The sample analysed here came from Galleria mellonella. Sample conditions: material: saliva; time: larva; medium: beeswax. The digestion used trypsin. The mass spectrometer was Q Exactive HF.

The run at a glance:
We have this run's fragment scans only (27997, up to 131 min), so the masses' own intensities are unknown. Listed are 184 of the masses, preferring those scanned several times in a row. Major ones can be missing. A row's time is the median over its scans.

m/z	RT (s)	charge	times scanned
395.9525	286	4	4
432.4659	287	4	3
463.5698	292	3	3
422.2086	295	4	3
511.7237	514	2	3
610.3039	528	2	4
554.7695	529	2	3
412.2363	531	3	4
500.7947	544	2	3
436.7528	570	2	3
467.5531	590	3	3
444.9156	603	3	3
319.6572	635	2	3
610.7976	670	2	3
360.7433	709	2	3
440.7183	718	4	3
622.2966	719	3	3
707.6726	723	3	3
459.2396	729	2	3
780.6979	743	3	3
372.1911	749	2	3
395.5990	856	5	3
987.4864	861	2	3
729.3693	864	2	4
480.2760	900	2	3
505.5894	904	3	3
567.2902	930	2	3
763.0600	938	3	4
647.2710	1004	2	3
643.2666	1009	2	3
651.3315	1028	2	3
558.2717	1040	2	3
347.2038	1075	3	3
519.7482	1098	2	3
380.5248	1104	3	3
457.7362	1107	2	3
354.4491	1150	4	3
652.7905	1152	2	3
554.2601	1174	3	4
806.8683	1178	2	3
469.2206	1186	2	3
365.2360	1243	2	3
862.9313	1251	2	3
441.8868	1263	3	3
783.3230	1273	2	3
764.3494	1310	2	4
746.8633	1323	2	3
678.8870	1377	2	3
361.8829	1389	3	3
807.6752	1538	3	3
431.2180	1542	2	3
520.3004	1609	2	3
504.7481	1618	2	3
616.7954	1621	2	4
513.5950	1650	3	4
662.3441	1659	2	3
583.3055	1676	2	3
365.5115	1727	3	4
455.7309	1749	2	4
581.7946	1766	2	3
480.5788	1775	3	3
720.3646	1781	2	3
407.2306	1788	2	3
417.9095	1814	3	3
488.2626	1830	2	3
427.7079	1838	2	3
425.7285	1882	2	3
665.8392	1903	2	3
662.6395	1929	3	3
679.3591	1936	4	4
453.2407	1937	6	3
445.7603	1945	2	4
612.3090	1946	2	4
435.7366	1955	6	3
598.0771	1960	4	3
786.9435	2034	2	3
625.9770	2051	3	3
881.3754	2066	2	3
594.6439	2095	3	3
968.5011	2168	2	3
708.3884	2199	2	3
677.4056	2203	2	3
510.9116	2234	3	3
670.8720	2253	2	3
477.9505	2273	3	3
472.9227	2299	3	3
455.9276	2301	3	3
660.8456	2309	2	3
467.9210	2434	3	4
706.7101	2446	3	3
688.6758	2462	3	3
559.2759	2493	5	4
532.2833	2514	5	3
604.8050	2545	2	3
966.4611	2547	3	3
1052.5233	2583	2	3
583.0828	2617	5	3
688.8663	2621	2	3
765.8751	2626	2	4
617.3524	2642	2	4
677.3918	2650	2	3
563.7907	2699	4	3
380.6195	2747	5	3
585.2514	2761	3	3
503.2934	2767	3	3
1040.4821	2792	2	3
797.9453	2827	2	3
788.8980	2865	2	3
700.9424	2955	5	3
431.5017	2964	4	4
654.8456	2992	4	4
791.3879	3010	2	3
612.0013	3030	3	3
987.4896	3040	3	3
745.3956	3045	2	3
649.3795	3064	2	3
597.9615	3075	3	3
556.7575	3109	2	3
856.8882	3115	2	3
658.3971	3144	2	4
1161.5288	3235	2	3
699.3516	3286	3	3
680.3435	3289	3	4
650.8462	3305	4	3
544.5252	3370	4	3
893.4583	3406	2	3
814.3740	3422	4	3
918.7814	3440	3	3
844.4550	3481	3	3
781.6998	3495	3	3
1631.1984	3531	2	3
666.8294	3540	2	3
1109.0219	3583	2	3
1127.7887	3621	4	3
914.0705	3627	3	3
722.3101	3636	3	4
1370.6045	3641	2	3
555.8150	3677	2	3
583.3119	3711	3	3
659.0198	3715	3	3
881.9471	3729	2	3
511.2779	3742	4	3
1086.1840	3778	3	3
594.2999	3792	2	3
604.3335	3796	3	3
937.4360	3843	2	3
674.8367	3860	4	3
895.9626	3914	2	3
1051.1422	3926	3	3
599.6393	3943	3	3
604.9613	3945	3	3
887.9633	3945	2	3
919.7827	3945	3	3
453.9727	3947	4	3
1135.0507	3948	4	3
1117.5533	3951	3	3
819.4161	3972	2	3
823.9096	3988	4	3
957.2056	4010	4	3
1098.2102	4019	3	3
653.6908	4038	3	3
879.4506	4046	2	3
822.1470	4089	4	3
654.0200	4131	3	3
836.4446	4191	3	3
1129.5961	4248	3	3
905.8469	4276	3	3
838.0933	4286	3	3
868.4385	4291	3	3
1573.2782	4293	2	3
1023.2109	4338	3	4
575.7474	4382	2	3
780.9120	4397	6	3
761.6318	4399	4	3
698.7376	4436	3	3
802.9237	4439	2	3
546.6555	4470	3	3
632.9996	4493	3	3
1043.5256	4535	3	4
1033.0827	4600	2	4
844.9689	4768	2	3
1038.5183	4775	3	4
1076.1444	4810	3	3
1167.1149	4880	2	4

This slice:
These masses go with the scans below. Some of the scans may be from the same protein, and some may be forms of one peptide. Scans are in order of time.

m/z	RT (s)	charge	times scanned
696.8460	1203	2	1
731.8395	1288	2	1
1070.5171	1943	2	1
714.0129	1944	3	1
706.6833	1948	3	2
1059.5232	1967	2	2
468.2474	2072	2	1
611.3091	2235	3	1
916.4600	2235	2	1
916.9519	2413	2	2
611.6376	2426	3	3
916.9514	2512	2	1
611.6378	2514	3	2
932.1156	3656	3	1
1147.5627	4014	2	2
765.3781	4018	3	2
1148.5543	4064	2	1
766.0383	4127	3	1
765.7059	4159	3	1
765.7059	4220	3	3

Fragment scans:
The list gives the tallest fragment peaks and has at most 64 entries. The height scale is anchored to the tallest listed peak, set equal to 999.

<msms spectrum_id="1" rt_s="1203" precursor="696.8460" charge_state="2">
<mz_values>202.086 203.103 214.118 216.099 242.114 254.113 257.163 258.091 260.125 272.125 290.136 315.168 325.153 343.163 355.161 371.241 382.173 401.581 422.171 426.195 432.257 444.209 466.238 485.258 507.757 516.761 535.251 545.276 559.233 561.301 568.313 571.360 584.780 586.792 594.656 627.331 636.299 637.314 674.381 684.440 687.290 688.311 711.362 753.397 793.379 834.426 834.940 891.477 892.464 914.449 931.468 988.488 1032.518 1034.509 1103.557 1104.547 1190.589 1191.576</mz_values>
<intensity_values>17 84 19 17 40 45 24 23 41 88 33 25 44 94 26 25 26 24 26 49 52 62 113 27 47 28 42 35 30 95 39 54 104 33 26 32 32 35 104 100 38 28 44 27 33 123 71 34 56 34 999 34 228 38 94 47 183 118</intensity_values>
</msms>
Proposed peptide: TTSATPC(+57.02)LEASVR [near certain]
From: 27 kDa hemolymph protein (P83632)
Ions assigned:
931.468	y8
1032.518	y9
1190.589	y11
466.238	y8++
674.381	y6
561.301	y5
343.163	b4-H2O
1103.557	y10
272.125	b3-H2O
203.103	b2
444.209	b5-H2O
432.257	y4
507.757	y9-H2O++
260.125	internal-TSA
242.114	internal-TSA-H2O
637.314	y12-H2O++
914.449	y8-NH3
290.136	b3
586.792	y11-H2O++
516.761	y9++
257.163	y2-NH3
258.091	internal-PC(+57.02)

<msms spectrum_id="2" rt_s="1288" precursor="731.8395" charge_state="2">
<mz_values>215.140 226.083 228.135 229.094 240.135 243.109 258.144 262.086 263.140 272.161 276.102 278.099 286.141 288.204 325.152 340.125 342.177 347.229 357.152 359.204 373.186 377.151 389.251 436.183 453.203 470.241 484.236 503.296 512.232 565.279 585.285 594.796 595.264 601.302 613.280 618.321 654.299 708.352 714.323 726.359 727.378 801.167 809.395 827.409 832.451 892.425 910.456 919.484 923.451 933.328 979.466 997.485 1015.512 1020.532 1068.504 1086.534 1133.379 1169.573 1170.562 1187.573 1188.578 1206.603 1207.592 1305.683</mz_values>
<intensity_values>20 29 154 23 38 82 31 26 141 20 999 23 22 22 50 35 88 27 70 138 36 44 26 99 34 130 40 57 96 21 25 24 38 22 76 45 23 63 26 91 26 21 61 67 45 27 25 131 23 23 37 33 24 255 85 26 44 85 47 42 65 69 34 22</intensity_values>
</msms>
Proposed peptide: TC(+57.02)IHTLTTSATPC(+57.02) [near certain]
From: 27 kDa hemolymph protein (P83632)
Ions assigned:
276.102	y2
512.232	b4
726.359	b6
1169.573	b11-H2O
1068.504	b10-H2O
613.280	b5
827.409	b7
708.352	b6-H2O
809.395	b7-H2O
377.151	y3
1187.573	b11
484.236	a4
595.264	b5-H2O
997.485	b9-H2O
1086.534	b10
262.086	b2
910.456	b8-H2O
585.285	b11-H2O++
601.302	y11++
215.140	internal-TL

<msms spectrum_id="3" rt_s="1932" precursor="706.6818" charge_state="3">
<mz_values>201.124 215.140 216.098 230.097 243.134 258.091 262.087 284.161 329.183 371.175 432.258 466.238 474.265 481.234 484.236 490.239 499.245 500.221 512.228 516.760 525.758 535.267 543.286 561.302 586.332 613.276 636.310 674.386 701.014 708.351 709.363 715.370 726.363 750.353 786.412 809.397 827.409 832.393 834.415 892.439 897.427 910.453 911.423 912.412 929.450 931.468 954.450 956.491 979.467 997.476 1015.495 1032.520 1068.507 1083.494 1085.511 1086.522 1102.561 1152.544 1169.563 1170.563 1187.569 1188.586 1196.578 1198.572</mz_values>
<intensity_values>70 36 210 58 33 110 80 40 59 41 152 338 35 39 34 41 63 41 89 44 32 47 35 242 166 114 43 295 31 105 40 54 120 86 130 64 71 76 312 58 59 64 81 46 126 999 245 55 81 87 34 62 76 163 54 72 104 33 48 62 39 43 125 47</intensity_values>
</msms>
Against scan 2, the neutral mass is about 655.36 Da heavier. Recurring here: scan 2's b2, b4, b5, b6, b7, b10 and b11. Shifted by that mass: that scan's y2 to 931.468 (y8 here), y3 to 1032.520 (y9 here).
Proposed peptide: TC(+57.02)IHTLTTSATPC(+57.02)LEASVR [near certain]
From: 27 kDa hemolymph protein (P83632)
Ions assigned:
931.468	y8
466.238	y8++
834.415	y7
674.386	y6
561.302	y5
432.258	y4
726.363	b6
613.276	b5
258.091	internal-PC(+57.02)
708.351	b6-H2O
512.228	b4
997.476	b9-H2O
262.087	b2
1068.507	b10-H2O
1086.522	b10
827.409	b7
910.453	b8-H2O
809.397	b7-H2O
499.245	b9-H2O++
1170.563	b11-H2O isotope
1032.520	y9
329.183	y6-NH3++
230.097	internal-PC(+57.02)-CO
1169.563	b11-H2O
516.760	y9++
371.175	internal-PC(+57.02)L
500.221	internal-PC(+57.02)LE
1187.569	b11
215.140	internal-TL
543.286	y5-H2O
1015.495	b9
484.236	a4
243.134	internal-LE
701.014	precursor-NH3+++

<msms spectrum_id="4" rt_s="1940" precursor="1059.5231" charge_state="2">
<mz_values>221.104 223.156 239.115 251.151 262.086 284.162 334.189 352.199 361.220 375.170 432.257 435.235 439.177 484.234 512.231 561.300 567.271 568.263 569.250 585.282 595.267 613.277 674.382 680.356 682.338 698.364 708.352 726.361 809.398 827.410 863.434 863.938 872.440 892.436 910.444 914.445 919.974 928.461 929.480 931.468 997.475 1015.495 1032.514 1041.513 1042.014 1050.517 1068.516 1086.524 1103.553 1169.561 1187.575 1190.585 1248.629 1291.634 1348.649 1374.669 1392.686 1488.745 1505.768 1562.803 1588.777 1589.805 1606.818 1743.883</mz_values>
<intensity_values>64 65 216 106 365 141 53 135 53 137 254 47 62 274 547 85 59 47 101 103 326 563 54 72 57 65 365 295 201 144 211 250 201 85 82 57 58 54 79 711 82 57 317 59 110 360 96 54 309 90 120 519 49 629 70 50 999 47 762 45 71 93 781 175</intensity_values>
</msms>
Same neutral mass as scan 3, at another charge and at about the same time. Shared peaks include scan 3's b9, b10, b11, y4, y5, y6, y8 and y9.
Proposed peptide: TC(+57.02)IHTLTTSATPC(+57.02)LEASVR [near certain]
From: 27 kDa hemolymph protein (P83632)
Ions assigned:
1392.686	y13
1606.818	y15
1505.768	y14
931.468	y8
1291.634	y12
613.277	b5
512.231	b4
1190.585	y11
262.086	b2
708.352	b6-H2O
1050.517	precursor-H2O++
595.267	b5-H2O
1032.514	y9
1103.553	y10
726.361	b6
484.234	a4
432.257	y4
863.938	y16-H2O++ isotope
239.115	internal-HT
863.434	y16-H2O++
809.398	b7-H2O
872.440	y16++
1743.883	y16
827.410	b7
375.170	b3
352.199	internal-IHT
1187.575	b11
251.151	internal-IH
585.282	b11-H2O++
1068.516	b10-H2O
1169.561	b11-H2O
561.300	y5
997.475	b9-H2O
910.444	b8-H2O
223.156	internal-IH-CO
698.364	a6
221.104	internal-HT-H2O
919.974	y17-H2O++
914.445	y8-NH3
1015.495	b9
674.382	y6
928.461	b8
1086.524	b10
334.189	internal-IHT-H2O
361.220	y3
1374.669	y13-H2O
1488.745	y14-NH3

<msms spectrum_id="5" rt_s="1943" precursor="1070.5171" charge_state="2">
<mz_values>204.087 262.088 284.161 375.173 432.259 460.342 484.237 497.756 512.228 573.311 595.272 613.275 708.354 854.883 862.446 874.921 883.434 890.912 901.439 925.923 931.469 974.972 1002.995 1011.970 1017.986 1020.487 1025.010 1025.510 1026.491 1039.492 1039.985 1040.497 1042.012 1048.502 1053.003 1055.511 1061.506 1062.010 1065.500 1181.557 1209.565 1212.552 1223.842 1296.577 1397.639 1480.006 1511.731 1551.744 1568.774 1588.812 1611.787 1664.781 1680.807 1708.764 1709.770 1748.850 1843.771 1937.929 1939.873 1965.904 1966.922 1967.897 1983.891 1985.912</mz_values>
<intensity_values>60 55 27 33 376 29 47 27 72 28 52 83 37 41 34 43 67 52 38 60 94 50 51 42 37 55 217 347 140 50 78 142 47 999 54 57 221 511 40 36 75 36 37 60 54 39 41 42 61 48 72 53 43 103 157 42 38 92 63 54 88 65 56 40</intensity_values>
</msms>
Proposed peptide: TC(+57.02)IHTLTTSATPC(+57.02)LEASVR plus a sodium ion in place of a proton (+21.982 Da), site not determined [toss-up]
From: 27 kDa hemolymph protein (P83632), if the peptide is right
Ions assigned:
1062.010	precursor-NH3++
432.259	y4
1061.506	precursor-H2O++
1709.770	b15 isotope
1708.764	b15
931.469	y17-NH3++
1966.922	b18 isotope
613.275	b5
512.228	b4
1611.787	y15-NH3
883.434	y16++
1296.577	y12-NH3
262.088	b2
1397.639	y13-NH3
1965.904	b18
595.272	b5-H2O
484.237	a4
874.921	y16-NH3++
1748.850	y16-NH3
854.883	b15++
708.354	b6-H2O
1212.552	y11
375.173	b3

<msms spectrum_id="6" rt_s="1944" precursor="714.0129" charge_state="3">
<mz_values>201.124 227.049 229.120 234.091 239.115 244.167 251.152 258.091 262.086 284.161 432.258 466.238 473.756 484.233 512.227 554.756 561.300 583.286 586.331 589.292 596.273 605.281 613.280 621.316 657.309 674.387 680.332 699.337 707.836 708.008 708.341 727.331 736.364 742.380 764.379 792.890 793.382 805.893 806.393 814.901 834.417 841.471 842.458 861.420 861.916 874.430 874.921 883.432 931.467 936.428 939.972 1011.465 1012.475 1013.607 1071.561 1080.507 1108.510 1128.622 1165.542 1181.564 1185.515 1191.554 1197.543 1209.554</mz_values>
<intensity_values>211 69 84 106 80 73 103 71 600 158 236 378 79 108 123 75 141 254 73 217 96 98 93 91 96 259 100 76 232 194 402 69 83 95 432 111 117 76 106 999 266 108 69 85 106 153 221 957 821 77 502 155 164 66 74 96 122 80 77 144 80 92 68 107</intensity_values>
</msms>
Proposed peptide: no peptide assigned

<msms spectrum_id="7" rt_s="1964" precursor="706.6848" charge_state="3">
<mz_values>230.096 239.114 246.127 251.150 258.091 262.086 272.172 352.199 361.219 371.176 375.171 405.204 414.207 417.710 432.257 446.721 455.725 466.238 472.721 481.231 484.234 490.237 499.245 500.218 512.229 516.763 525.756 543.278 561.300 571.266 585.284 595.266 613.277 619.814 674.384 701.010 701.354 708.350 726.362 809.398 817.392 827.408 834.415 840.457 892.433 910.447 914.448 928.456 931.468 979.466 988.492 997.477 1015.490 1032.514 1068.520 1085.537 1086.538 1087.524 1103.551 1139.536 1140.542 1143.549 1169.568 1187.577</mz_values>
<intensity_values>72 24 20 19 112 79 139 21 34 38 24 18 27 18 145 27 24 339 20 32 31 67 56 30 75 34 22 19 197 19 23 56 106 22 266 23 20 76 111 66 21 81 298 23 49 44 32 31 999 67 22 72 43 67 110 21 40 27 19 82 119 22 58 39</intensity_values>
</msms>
Same neutral mass as scan 4, in a different charge state and at about the same time. Recurring here: that scan's b11, y3, y4, y5, y6, y8, y9 and y10.
Proposed peptide: TC(+57.02)IHTLTTSATPC(+57.02)LEASVR [near certain]
From: 27 kDa hemolymph protein (P83632)
Ions assigned:
931.468	y8
466.238	y8++
834.415	y7
674.384	y6
561.300	y5
432.257	y4
258.091	internal-PC(+57.02)
726.362	b6
1068.520	b10-H2O
613.277	b5
827.408	b7
262.086	b2
708.350	b6-H2O
512.229	b4
230.096	internal-PC(+57.02)-CO
997.477	b9-H2O
1032.514	y9
809.398	b7-H2O
1169.568	b11-H2O
499.245	b9-H2O++
595.266	b5-H2O
910.447	b8-H2O
1015.490	b9
1187.577	b11
371.176	internal-PC(+57.02)L
361.219	y3
516.763	y9++
914.448	y8-NH3
484.234	a4
928.456	b8
500.218	internal-PC(+57.02)LE
414.207	b7++
239.114	internal-HT
455.725	b8-H2O++
375.171	b3
585.284	b11-H2O++
701.010	precursor-NH3+++
1085.537	y10-H2O
352.199	internal-IHT
817.392	y7-NH3
543.278	y10-H2O++
1103.551	y10
251.150	internal-IH
417.710	y7++
405.204	b7-H2O++

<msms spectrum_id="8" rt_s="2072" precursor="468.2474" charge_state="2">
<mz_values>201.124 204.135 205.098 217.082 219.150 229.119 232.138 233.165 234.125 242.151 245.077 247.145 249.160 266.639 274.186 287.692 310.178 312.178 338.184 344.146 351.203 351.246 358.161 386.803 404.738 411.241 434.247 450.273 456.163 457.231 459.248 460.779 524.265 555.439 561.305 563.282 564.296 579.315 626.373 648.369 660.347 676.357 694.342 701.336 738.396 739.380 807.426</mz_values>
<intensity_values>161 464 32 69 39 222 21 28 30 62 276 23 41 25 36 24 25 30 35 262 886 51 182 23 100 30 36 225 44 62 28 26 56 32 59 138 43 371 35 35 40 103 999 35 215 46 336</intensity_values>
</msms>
Proposed peptide: GALDEVFGK [near certain]
From: 27 kDa hemolymph protein (P83632)
Ions assigned:
694.342	y6
351.203	y3
204.135	y2
579.315	y5
807.426	y7
245.077	internal-DE
344.146	internal-DEV
450.273	y4
229.119	internal-LD
358.161	internal-LDE
201.124	internal-LD-CO
217.082	internal-DE-CO
242.151	b3
457.231	internal-LDEV
561.305	y5-H2O
219.150	internal-VF-CO
205.098	internal-FG
247.145	internal-VF

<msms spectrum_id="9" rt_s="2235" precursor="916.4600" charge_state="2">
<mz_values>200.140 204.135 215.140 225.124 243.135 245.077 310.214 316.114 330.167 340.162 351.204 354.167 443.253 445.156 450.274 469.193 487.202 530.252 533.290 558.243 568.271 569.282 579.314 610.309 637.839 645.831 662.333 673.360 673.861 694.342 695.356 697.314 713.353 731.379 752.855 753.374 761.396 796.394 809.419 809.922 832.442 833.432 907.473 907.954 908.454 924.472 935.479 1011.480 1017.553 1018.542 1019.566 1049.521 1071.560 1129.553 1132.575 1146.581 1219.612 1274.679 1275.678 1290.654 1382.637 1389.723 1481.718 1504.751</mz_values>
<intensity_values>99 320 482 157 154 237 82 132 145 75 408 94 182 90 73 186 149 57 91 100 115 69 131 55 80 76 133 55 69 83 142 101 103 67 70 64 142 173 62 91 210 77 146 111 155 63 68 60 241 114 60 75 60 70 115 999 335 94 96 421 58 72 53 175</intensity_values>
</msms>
Relative to scan 8, the neutral mass is about 896.43 Da heavier. Recurring here: scan 8's y2, y3, y4, y5 and y6.
Proposed peptide: EIEDAKPNGALDEVFGK [near certain]
From: 27 kDa hemolymph protein (P83632)
Ions assigned:
1146.581	y11
215.140	a2
351.204	y3
204.135	y2
245.077	internal-ED
469.193	b4-H2O
225.124	b2-H2O
908.454	precursor-NH3++ isotope
243.135	b2
487.202	b4
316.114	internal-EDA
579.314	y5
568.271	internal-PNGALD
907.954	precursor-NH3++
558.243	b5
200.140	internal-AK
1275.678	y12 isotope
354.167	b3-H2O
1274.679	y12
694.342	y6
637.839	y12++
1049.521	y10
340.162	internal-PNGA
450.274	y4
1129.553	y11-NH3
673.861	y13++ isotope
935.479	y9
1382.637	b13
673.360	y13++
1481.718	b14

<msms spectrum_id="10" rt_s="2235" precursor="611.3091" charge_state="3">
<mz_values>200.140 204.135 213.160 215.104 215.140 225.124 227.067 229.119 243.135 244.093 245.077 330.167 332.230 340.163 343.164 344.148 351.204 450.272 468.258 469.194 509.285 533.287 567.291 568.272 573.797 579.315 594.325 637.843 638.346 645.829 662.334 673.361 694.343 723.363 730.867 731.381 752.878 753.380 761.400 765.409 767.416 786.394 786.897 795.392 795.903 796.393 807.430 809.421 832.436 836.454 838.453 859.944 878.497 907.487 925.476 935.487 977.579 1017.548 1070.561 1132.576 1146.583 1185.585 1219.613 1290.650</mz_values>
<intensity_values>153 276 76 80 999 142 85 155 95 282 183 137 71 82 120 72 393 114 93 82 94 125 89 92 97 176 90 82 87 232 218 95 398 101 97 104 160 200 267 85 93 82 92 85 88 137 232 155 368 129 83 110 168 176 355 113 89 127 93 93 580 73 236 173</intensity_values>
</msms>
Same neutral mass as scan 9, at another charge and at about the same time. Shared peaks include scan 9's y3, y4, y5, y6, y9, y11, y12++ and y13++.
Proposed peptide: EIEDAKPNGALDEVFGK [near certain]
From: 27 kDa hemolymph protein (P83632)
Ions assigned:
215.140	a2
1146.583	y11
694.343	y6
351.204	y3
204.135	y2
807.430	y7
579.315	y5
225.124	b2-H2O
450.272	y4
935.487	y9
573.797	y11++
243.135	b2
673.361	y13++
786.897	y15-H2O++ isotope
568.272	internal-PNGALD
638.346	y12++ isotope
795.392	y15++
786.394	y15-H2O++
637.843	y12++
469.194	b4-H2O
340.163	internal-PNGA
344.148	internal-DEV

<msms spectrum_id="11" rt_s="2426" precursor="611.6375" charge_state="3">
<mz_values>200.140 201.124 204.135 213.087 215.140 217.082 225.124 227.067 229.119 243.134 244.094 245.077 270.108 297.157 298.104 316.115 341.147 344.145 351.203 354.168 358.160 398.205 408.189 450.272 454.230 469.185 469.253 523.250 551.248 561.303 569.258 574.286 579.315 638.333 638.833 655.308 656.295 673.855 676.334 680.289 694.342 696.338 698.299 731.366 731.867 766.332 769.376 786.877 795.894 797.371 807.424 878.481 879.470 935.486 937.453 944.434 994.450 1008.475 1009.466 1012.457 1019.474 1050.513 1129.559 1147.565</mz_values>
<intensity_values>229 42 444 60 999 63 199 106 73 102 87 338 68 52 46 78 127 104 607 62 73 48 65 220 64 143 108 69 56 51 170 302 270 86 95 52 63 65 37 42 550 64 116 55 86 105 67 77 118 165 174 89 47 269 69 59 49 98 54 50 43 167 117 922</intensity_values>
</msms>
Compared with scan 10, this peptide measures about 0.99 Da heavier. Shared peaks include scan 10's b2, y2, y3, y4, y5, y6, y7 and y9. Shifted by that mass, divided by the ion's charge: that scan's y11 to 1147.565, y11++ to 574.286, y12++ to 638.333, y13++ to 673.855, y15++ to 795.894.
Proposed peptide: EIEDAKPN(+0.98)GALDEVFGK [near certain]
From: 27 kDa hemolymph protein (P83632)
Ions assigned:
215.140	a2
1147.565	y11
351.203	y3
694.342	y6
204.135	y2
245.077	internal-ED
574.286	y11++
579.315	y5
935.486	y9
200.140	internal-AK
450.272	y4
225.124	b2-H2O
807.424	y7
569.258	internal-PN(+0.98)GALD
1050.513	y10
341.147	internal-PN(+0.98)GA
795.894	y15++
1129.559	y11-H2O
227.067	internal-ED-H2O
344.145	internal-DEV
243.134	b2
638.833	y12++ isotope
244.094	internal-N(+0.98)GA
638.333	y12++
731.867	y14++ isotope
316.115	internal-EDA
786.877	y15-H2O++
358.160	internal-IED
229.119	internal-LD
270.108	internal-PN(+0.98)G
673.855	y13++
454.230	internal-PN(+0.98)GAL
217.082	internal-ED-CO
354.168	b3-H2O
213.087	internal-PN(+0.98)
731.366	y14++
561.303	y5-H2O
398.205	internal-KPN(+0.98)G
298.104	internal-EDA-H2O
201.124	internal-LD-CO
676.334	y6-H2O

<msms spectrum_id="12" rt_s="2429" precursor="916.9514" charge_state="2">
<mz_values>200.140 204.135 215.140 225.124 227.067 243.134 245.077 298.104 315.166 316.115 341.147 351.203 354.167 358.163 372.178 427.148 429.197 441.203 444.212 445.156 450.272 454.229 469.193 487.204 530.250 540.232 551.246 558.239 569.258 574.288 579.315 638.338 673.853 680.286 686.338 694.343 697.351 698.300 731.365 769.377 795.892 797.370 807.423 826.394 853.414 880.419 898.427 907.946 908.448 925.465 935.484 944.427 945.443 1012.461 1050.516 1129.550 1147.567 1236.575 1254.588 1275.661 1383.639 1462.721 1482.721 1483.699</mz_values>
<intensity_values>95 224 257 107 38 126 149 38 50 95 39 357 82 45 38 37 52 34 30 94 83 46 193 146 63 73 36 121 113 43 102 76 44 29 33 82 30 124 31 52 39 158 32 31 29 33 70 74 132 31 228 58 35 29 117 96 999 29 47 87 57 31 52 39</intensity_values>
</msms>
The same neutral mass as scan 11, in a different charge state and at about the same time. Recurring here: that scan's y9, y10, y11, y11++, y12++, y13++, y14++ and y15++.
Proposed peptide: EIEDAKPN(+0.98)GALDEVFGK [near certain]
From: 27 kDa hemolymph protein (P83632)
Ions assigned:
1147.567	y11
351.203	y3
215.140	a2
935.484	y9
204.135	y2
469.193	b4-H2O
245.077	internal-ED
487.204	b4
908.448	precursor-NH3++
243.134	b2
558.239	b5
1050.516	y10
569.258	internal-PN(+0.98)GALD
225.124	b2-H2O
579.315	y5
1129.550	y11-H2O
200.140	internal-AK
316.115	internal-EDA
1275.661	y12
450.272	y4
354.167	b3-H2O
694.343	y6
638.338	y12++
907.946	precursor-H2O++
540.232	b5-H2O
898.427	b8
530.250	a5
1383.639	b13
429.197	internal-IEDA
315.166	internal-DAK
1254.588	b12
454.229	internal-PN(+0.98)GAL
358.163	internal-IED
673.853	y13++
574.288	y11++
341.147	internal-PN(+0.98)GA
795.892	y15++
298.104	internal-EDA-H2O
372.178	b3
227.067	internal-ED-H2O
441.203	b8-NH3++
686.338	b6
807.423	y7
731.365	y14++
444.212	internal-EDAK
1236.575	b12-H2O

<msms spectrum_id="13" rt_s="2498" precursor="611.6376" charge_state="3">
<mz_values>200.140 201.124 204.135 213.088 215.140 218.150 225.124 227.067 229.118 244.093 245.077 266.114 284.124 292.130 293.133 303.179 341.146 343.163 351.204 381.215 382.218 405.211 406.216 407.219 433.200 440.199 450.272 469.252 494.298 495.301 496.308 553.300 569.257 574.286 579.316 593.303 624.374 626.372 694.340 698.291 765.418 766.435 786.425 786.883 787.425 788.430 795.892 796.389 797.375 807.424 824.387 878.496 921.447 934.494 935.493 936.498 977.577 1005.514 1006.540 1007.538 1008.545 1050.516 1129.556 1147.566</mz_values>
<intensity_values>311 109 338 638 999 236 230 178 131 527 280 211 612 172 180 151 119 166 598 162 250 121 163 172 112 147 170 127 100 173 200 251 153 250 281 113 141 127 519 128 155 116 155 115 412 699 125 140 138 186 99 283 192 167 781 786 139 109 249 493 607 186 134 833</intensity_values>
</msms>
The same precursor as scan 11. The peaks in common include scan 11's y5, y6, y7, y9, y10, y11, y11++ and y15++.
Proposed peptide: EIEDAKPN(+0.98)GALDEVFGK [near certain]
From: 27 kDa hemolymph protein (P83632)
Ions assigned:
215.140	a2
1147.566	y11
936.498	y9 isotope
935.493	y9
351.204	y3
244.093	internal-N(+0.98)GA
694.340	y6
204.135	y2
579.316	y5
574.286	y11++
225.124	b2-H2O
1050.516	y10
807.424	y7
450.272	y4
569.257	internal-PN(+0.98)GALD
796.389	y15++ isotope
1129.556	y11-H2O
795.892	y15++
341.146	internal-PN(+0.98)GA
786.883	y15-H2O++

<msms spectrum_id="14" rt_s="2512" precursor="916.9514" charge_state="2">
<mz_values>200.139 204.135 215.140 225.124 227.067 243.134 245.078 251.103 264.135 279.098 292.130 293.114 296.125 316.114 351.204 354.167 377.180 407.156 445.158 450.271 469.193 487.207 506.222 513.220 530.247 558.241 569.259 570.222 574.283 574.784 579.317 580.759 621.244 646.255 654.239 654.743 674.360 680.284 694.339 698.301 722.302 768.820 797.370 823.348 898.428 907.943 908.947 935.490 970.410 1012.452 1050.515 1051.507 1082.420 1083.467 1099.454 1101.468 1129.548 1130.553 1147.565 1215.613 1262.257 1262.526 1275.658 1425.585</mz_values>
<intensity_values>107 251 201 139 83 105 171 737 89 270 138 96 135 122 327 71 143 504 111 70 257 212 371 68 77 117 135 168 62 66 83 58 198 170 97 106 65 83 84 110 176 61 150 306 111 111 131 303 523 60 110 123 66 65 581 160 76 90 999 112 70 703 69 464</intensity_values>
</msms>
Same precursor as scan 12. Shared peaks include scan 12's y4, y5, y6, y9, y10, y11, y11++ and y12.
Proposed peptide: EIEDAKPN(+0.98)GALDEVFGK [near certain]
From: 27 kDa hemolymph protein (P83632)
Ions assigned:
1147.565	y11
351.204	y3
935.490	y9
469.193	b4-H2O
204.135	y2
487.207	b4
215.140	a2
225.124	b2-H2O
569.259	internal-PN(+0.98)GALD
316.114	internal-EDA
558.241	b5
907.943	precursor-H2O++
898.428	b8
1050.515	y10
243.134	b2
1130.553	y11-NH3
694.339	y6
579.317	y5
530.247	a5
1129.548	y11-H2O
354.167	b3-H2O
450.271	y4
1275.658	y12
574.784	y11++ isotope
574.283	y11++

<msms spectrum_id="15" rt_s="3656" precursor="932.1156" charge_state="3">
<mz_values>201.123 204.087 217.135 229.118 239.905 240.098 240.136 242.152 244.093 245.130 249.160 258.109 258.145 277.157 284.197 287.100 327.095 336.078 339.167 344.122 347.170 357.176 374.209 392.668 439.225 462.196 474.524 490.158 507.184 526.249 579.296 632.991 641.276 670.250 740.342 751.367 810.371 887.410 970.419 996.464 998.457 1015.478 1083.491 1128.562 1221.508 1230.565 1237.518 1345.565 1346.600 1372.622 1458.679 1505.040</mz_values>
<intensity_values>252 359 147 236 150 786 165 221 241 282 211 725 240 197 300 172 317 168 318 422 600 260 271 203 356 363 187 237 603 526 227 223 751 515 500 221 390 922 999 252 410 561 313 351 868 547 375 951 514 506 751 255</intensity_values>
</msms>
Proposed peptide: EQVGPINNGADQLIDFIC(+57.02)YK(+57.02)DGDR [toss-up]
From: 27 kDa hemolymph protein (P83632), if the peptide is right
Ions assigned:
970.419	y7
1345.565	y10
240.098	b2-H2O
1458.679	y11
258.109	b2
347.170	y3
1230.565	y9
810.371	y6
462.196	y4
339.167	b3-H2O
1083.491	y8
357.176	b3
244.093	internal-GAD

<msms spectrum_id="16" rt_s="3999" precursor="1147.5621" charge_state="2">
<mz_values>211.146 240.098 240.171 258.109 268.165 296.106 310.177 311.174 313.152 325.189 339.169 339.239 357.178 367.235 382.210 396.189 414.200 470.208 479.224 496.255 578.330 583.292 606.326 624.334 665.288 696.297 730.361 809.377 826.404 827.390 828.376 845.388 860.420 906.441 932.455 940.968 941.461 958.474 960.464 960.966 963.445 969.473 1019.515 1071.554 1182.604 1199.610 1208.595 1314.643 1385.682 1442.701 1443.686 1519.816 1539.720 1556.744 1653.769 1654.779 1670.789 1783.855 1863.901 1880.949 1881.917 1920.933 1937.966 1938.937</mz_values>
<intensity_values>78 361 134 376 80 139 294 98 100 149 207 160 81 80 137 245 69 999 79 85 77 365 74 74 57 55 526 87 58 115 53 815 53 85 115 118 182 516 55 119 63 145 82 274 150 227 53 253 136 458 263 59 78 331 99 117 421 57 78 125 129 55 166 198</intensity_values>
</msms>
Proposed peptide: EQVGPINNGADQLIDFIC(+57.02)YK [near certain]
From: 27 kDa hemolymph protein (P83632)
Ions assigned:
470.208	y3
845.388	y6
730.361	y5
958.474	y7
1442.701	y12
1670.789	y14
258.109	b2
583.292	y4
240.098	b2-H2O
1556.744	y13
310.177	y2
1071.554	y8
1314.643	y10
396.189	b4-H2O
1199.610	y9
339.169	b3-H2O
941.461	y16++ isotope
325.189	internal-PIN
969.473	y17++
382.210	internal-QVGP
1385.682	y11
960.966	y17-NH3++
940.968	y16++
1654.779	y14-NH3 isotope
932.455	y16-NH3++
1653.769	y14-NH3
496.255	internal-PINNG
357.178	b3
367.235	internal-VGPI
268.165	internal-GPI
1539.720	y13-NH3
211.146	internal-PI
1863.901	y16-NH3
606.326	b6-H2O
624.334	b6
414.200	b4
960.464	y17-H2O++
1920.933	y17-NH3

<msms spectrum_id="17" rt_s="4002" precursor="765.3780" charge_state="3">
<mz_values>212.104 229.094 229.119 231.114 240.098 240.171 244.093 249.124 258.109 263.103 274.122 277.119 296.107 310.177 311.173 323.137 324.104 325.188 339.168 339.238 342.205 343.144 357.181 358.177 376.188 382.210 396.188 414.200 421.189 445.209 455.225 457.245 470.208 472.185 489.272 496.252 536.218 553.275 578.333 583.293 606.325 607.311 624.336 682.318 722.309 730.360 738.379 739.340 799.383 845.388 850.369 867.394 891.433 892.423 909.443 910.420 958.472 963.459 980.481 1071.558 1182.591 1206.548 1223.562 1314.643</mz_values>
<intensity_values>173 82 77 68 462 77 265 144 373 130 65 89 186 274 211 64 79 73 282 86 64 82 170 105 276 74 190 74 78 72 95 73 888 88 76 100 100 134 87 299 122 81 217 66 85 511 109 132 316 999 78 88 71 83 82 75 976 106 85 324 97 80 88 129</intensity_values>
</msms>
Same neutral mass as scan 16, in a different charge state and at about the same time. Shared peaks include scan 16's y2, y3, y4, y5, y6, y7, y8 and y10.
Proposed peptide: EQVGPINNGADQLIDFIC(+57.02)YK [near certain]
From: 27 kDa hemolymph protein (P83632)
Ions assigned:
845.388	y6
958.472	y7
470.208	y3
730.360	y5
240.098	b2-H2O
258.109	b2
1071.558	y8
583.293	y4
339.168	b3-H2O
376.188	internal-IDF
310.177	y2
244.093	internal-DQ
624.336	b6
396.188	b4-H2O
296.107	internal-C(+57.02)Y-CO
357.181	b3
263.103	internal-DF
1314.643	y10
606.325	b6-H2O
738.379	b7
963.459	b10-NH3
536.218	internal-DFIC(+57.02)
496.252	internal-PINNG
1182.591	y9-NH3
1223.562	b12
980.481	b10
909.443	b9
229.094	internal-NN
607.311	b6-NH3
1206.548	b12-NH3
324.104	internal-C(+57.02)Y
421.189	internal-FIC(+57.02)
229.119	internal-ID
489.272	internal-LIDF
414.200	b4
382.210	internal-QVGP
325.188	internal-PIN
891.433	b9-H2O
274.122	internal-IC(+57.02)
342.205	internal-LID

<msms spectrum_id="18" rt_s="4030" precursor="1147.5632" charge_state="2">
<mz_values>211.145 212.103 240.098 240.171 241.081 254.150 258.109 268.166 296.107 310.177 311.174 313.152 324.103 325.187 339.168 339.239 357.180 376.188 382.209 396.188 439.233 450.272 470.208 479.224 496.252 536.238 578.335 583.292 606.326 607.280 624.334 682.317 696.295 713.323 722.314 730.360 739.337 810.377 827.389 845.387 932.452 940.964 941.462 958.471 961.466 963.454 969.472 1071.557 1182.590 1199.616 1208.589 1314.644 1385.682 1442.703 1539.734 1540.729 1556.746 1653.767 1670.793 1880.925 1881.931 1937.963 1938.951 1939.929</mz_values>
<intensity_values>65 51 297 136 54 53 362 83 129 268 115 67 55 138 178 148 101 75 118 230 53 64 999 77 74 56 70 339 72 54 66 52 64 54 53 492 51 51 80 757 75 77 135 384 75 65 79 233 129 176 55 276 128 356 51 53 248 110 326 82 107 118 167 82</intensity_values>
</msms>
Same neutral mass as scan 17, at another charge and at about the same time. Recurring here: that scan's y2, y3, y4, y5, y6, y7, y8 and y10.
Proposed peptide: EQVGPINNGADQLIDFIC(+57.02)YK [near certain]
From: 27 kDa hemolymph protein (P83632)
Ions assigned:
470.208	y3
845.387	y6
730.360	y5
958.471	y7
258.109	b2
1442.703	y12
583.292	y4
1670.793	y14
240.098	b2-H2O
1314.644	y10
310.177	y2
1556.746	y13
1071.557	y8
396.188	b4-H2O
339.168	b3-H2O
1199.616	y9
1938.951	y17 isotope
325.187	internal-PIN
941.462	y16++ isotope
296.107	internal-C(+57.02)Y-CO
1182.590	y9-NH3
1385.682	y11
382.209	internal-QVGP
1937.963	y17
1653.767	y14-NH3
1881.931	y16 isotope
357.180	b3
268.166	internal-GPI
1880.925	y16
969.472	y17++
940.964	y16++
376.188	internal-IDF
932.452	y16-NH3++
496.252	internal-PINNG
606.326	b6-H2O
624.334	b6
211.145	internal-PI
963.454	b10-NH3
324.103	internal-C(+57.02)Y
241.081	b2-NH3
254.150	internal-VGP
439.233	internal-PINN

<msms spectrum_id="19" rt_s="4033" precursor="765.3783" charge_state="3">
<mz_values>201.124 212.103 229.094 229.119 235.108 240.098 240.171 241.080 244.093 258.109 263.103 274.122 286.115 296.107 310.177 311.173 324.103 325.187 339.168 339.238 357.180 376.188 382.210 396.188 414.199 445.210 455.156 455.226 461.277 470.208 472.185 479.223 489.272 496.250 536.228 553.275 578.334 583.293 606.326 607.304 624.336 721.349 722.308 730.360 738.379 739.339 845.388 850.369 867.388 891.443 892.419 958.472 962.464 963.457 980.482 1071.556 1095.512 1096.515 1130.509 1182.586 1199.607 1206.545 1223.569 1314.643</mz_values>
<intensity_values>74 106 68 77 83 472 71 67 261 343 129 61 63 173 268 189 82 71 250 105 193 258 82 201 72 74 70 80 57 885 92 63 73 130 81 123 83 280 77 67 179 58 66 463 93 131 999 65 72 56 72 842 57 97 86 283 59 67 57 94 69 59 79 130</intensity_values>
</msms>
Same precursor as scan 17. The peaks in common include that scan's y2, y3, y4, y5, y6, y7, y8 and y10.
Proposed peptide: EQVGPINNGADQLIDFIC(+57.02)YK [near certain]
From: 27 kDa hemolymph protein (P83632)
Ions assigned:
845.388	y6
470.208	y3
958.472	y7
240.098	b2-H2O
730.360	y5
258.109	b2
1071.556	y8
583.293	y4
310.177	y2
244.093	internal-DQ
376.188	internal-IDF
339.168	b3-H2O
396.188	b4-H2O
357.180	b3
624.336	b6
296.107	internal-C(+57.02)Y-CO
1314.643	y10
496.250	internal-PINNG
263.103	internal-DF
963.457	b10-NH3
1182.586	y9-NH3
738.379	b7
980.482	b10
235.108	internal-DF-CO
324.103	internal-C(+57.02)Y
382.210	internal-QVGP
1223.569	b12
606.326	b6-H2O
229.119	internal-ID
201.124	internal-ID-CO
489.272	internal-LIDF
414.199	b4
892.419	b9-NH3
325.187	internal-PIN
1199.607	y9
229.094	internal-NN
607.304	b6-NH3
1096.515	b11 isotope
241.080	b2-NH3
286.115	internal-NNG
274.122	internal-IC(+57.02)
1206.545	b12-NH3
1095.512	b11
721.349	b7-NH3
962.464	b10-H2O

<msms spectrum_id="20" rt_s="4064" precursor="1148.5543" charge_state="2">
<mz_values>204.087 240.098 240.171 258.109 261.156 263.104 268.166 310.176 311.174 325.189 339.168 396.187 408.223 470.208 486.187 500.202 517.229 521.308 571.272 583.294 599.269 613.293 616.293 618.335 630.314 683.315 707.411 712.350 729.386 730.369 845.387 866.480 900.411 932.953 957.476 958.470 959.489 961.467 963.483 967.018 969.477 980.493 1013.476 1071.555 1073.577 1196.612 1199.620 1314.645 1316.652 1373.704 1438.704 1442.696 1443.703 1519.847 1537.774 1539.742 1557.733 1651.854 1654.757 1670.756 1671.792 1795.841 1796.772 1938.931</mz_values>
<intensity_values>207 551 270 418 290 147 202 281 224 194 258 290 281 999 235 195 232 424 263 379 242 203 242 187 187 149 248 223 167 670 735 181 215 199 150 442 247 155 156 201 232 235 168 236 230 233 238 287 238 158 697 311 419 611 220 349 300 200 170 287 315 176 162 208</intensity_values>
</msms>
Proposed peptide: EQVGPINN(+0.98)GADQLIDFIC(+57.02)YK selected as M+1 [very likely]
From: 27 kDa hemolymph protein (P83632)
Ions assigned:
470.208	y3
845.387	y6
730.369	y5
240.098	b2-H2O
958.470	y7
1443.703	y12 isotope
258.109	b2
583.294	y4
1671.792	y14
1442.696	y12
1557.733	y13
396.187	b4-H2O
1314.645	y10
310.176	y2
339.168	b3-H2O
1199.620	y9
1071.555	y8
1938.931	y17
268.166	internal-GPI
932.953	y16-NH3++
325.189	internal-PIN
1654.757	y14-NH3
961.467	y17-NH3++
263.104	internal-DF

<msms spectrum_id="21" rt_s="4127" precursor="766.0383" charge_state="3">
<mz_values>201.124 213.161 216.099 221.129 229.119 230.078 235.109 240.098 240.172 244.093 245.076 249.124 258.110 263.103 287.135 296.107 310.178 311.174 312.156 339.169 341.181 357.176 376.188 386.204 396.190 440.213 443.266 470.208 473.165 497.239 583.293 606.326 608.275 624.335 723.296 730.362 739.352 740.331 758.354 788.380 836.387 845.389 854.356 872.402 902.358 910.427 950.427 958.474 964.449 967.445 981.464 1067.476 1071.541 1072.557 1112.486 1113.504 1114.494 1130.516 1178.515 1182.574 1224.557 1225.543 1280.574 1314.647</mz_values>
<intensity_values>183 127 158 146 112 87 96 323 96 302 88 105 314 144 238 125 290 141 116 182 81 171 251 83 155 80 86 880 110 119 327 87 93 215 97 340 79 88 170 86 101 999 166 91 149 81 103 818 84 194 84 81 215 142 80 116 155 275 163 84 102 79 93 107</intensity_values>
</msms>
Proposed peptide: EQVGPIN(+0.98)NGADQLIDFIC(+57.02)YK selected as M+1 [very likely]
From: 27 kDa hemolymph protein (P83632)
Ions assigned:
845.389	y6
470.208	y3
958.474	y7
730.362	y5
583.293	y4
240.098	b2-H2O
258.110	b2
244.093	internal-DQ
310.178	y2
376.188	internal-IDF
624.335	b6
201.124	internal-IN(+0.98)-CO
339.169	b3-H2O
357.176	b3
216.099	internal-DQ-CO
396.190	b4-H2O
263.103	internal-DF
497.239	internal-PIN(+0.98)NG
229.119	internal-IN(+0.98)
1314.647	y10
1224.557	b12
836.387	y14++
235.109	internal-DF-CO
230.078	internal-N(+0.98)N
606.326	b6-H2O
964.449	b10-NH3
1182.574	y9-NH3
981.464	b10
910.427	b9
440.213	internal-PIN(+0.98)N

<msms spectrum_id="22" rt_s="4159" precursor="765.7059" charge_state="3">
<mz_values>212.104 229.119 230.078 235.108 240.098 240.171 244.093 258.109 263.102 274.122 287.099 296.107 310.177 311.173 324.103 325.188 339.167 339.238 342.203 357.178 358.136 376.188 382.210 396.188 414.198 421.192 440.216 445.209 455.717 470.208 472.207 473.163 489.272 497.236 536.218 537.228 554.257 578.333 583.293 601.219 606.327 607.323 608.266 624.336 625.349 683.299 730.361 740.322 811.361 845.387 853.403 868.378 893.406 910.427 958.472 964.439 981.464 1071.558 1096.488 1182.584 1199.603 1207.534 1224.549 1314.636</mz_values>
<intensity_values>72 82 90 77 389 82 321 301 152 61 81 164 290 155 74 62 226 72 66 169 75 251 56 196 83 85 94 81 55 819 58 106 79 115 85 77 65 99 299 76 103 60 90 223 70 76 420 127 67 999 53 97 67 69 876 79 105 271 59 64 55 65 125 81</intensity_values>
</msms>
Against scan 19, the neutral mass is about 0.98 Da heavier. The peaks in common include scan 19's y2, y3, y4, y5, y6, y7, y8 and y10. Moved by the same mass: scan 19's b10 to 981.464, b11 to 1096.488, b12 to 1224.549.
Proposed peptide: EQVGPINN(+0.98)GADQLIDFIC(+57.02)YK [likely]; EQVGPIN(+0.98)NGADQLIDFIC(+57.02)YK [long shot]
From: 27 kDa hemolymph protein (P83632)
Ions assigned, taking the likeliest candidate:
845.387	y6
958.472	y7
470.208	y3
730.361	y5
240.098	b2-H2O
244.093	internal-DQ
258.109	b2
583.293	y4
310.177	y2
1071.558	y8
376.188	internal-IDF
339.167	b3-H2O
624.336	b6
396.188	b4-H2O
357.178	b3
296.107	internal-C(+57.02)Y-CO
263.102	internal-DF
1224.549	b12
497.236	internal-PINN(+0.98)G
981.464	b10
606.327	b6-H2O
440.216	internal-PINN(+0.98)
230.078	internal-NN(+0.98)
421.192	internal-FIC(+57.02)
536.218	internal-DFIC(+57.02)
414.198	b4
229.119	internal-ID
287.099	internal-NN(+0.98)G
1314.636	y10
964.439	b10-NH3
489.272	internal-LIDF
235.108	internal-DF-CO
358.136	internal-NN(+0.98)GA
324.103	internal-C(+57.02)Y
910.427	b9
893.406	b9-NH3
342.203	internal-LID
1207.534	b12-NH3
1182.584	y9-NH3
325.188	internal-PIN
274.122	internal-IC(+57.02)
1096.488	b11
382.210	internal-QVGP
853.403	b8

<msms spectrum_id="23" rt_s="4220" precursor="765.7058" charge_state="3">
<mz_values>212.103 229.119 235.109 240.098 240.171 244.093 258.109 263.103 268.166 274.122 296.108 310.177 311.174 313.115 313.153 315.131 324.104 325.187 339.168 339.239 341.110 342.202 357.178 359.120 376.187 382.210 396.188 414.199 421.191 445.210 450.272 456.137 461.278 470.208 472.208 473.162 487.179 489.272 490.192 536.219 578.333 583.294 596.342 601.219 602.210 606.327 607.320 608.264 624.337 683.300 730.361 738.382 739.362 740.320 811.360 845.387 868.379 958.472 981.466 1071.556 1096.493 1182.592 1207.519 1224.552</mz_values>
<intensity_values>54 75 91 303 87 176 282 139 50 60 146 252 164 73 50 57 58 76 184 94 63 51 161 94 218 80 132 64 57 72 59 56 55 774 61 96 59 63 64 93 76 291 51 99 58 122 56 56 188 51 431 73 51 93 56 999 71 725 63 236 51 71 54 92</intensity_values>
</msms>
Against scan 19, the neutral mass is about 0.98 Da heavier. Recurring here: scan 19's b7, y2, y3, y4, y5, y6, y7 and y8. Moved by the same mass: that scan's b10 to 981.466, b11 to 1096.493, b12 to 1224.552.
Proposed peptide: EQVGPINN(+0.98)GADQLIDFIC(+57.02)YK [very likely]; EQVGPIN(+0.98)NGADQLIDFIC(+57.02)YK [long shot]
From: 27 kDa hemolymph protein (P83632)
Ions assigned, taking the likeliest candidate:
845.387	y6
470.208	y3
958.472	y7
730.361	y5
240.098	b2-H2O
583.294	y4
258.109	b2
310.177	y2
1071.556	y8
376.187	internal-IDF
624.337	b6
339.168	b3-H2O
244.093	internal-DQ
357.178	b3
296.108	internal-C(+57.02)Y-CO
263.103	internal-DF
396.188	b4-H2O
606.327	b6-H2O
359.120	internal-N(+0.98)GAD
536.219	internal-DFIC(+57.02)
1224.552	b12
235.109	internal-DF-CO
382.210	internal-QVGP
325.187	internal-PIN
229.119	internal-ID
738.382	b7
1182.592	y9-NH3
414.199	b4
981.466	b10
489.272	internal-LIDF
274.122	internal-IC(+57.02)
324.104	internal-C(+57.02)Y
421.191	internal-FIC(+57.02)
315.131	internal-ADQ
1207.519	b12-NH3
342.202	internal-LID
596.342	a6
1096.493	b11
268.166	internal-GPI

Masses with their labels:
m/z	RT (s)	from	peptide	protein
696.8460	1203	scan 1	TTSATPC(+57.02)LEASVR	27 kDa hemolymph protein (P83632)
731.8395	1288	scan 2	TC(+57.02)IHTLTTSATPC(+57.02)	27 kDa hemolymph protein (P83632)
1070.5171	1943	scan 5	TC(+57.02)IHTLTTSATPC(+57.02)LEASVR plus a sodium ion in place of a proton (+21.982 Da), site not determined (only a guess)	27 kDa hemolymph protein (P83632), if the peptide is right
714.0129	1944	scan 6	no label	-
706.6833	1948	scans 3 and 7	TC(+57.02)IHTLTTSATPC(+57.02)LEASVR	27 kDa hemolymph protein (P83632)
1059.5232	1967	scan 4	TC(+57.02)IHTLTTSATPC(+57.02)LEASVR	27 kDa hemolymph protein (P83632)
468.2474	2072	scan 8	GALDEVFGK	27 kDa hemolymph protein (P83632)
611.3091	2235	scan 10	EIEDAKPNGALDEVFGK	27 kDa hemolymph protein (P83632)
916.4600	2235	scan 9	EIEDAKPNGALDEVFGK	27 kDa hemolymph protein (P83632)
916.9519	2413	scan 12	EIEDAKPN(+0.98)GALDEVFGK	27 kDa hemolymph protein (P83632)
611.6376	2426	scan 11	EIEDAKPN(+0.98)GALDEVFGK	27 kDa hemolymph protein (P83632)
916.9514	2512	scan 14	EIEDAKPN(+0.98)GALDEVFGK	27 kDa hemolymph protein (P83632)
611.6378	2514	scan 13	EIEDAKPN(+0.98)GALDEVFGK	27 kDa hemolymph protein (P83632)
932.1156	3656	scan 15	EQVGPINNGADQLIDFIC(+57.02)YK(+57.02)DGDR (only a guess)	27 kDa hemolymph protein (P83632), if the peptide is right
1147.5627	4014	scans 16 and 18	EQVGPINNGADQLIDFIC(+57.02)YK	27 kDa hemolymph protein (P83632)
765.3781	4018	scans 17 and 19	EQVGPINNGADQLIDFIC(+57.02)YK	27 kDa hemolymph protein (P83632)
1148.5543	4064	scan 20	EQVGPINN(+0.98)GADQLIDFIC(+57.02)YK selected as M+1	27 kDa hemolymph protein (P83632)
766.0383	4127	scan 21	EQVGPIN(+0.98)NGADQLIDFIC(+57.02)YK selected as M+1	27 kDa hemolymph protein (P83632)
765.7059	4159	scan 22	EQVGPINN(+0.98)GADQLIDFIC(+57.02)YK (site uncertain)	27 kDa hemolymph protein (P83632)
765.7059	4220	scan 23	EQVGPINN(+0.98)GADQLIDFIC(+57.02)YK (site uncertain)	27 kDa hemolymph protein (P83632)

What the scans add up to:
- Scans 1, 2, 3, 4, 7, 8, 9, 10, 11, 12, 13, 14, 16, 17, 18, 19, 20, 21, 22 and 23: 6 peptides of 27 kDa hemolymph protein (P83632). These scans cover residues 75-91 and 101-139 of its 236 residues. Scans 5 and 15 may belong here too.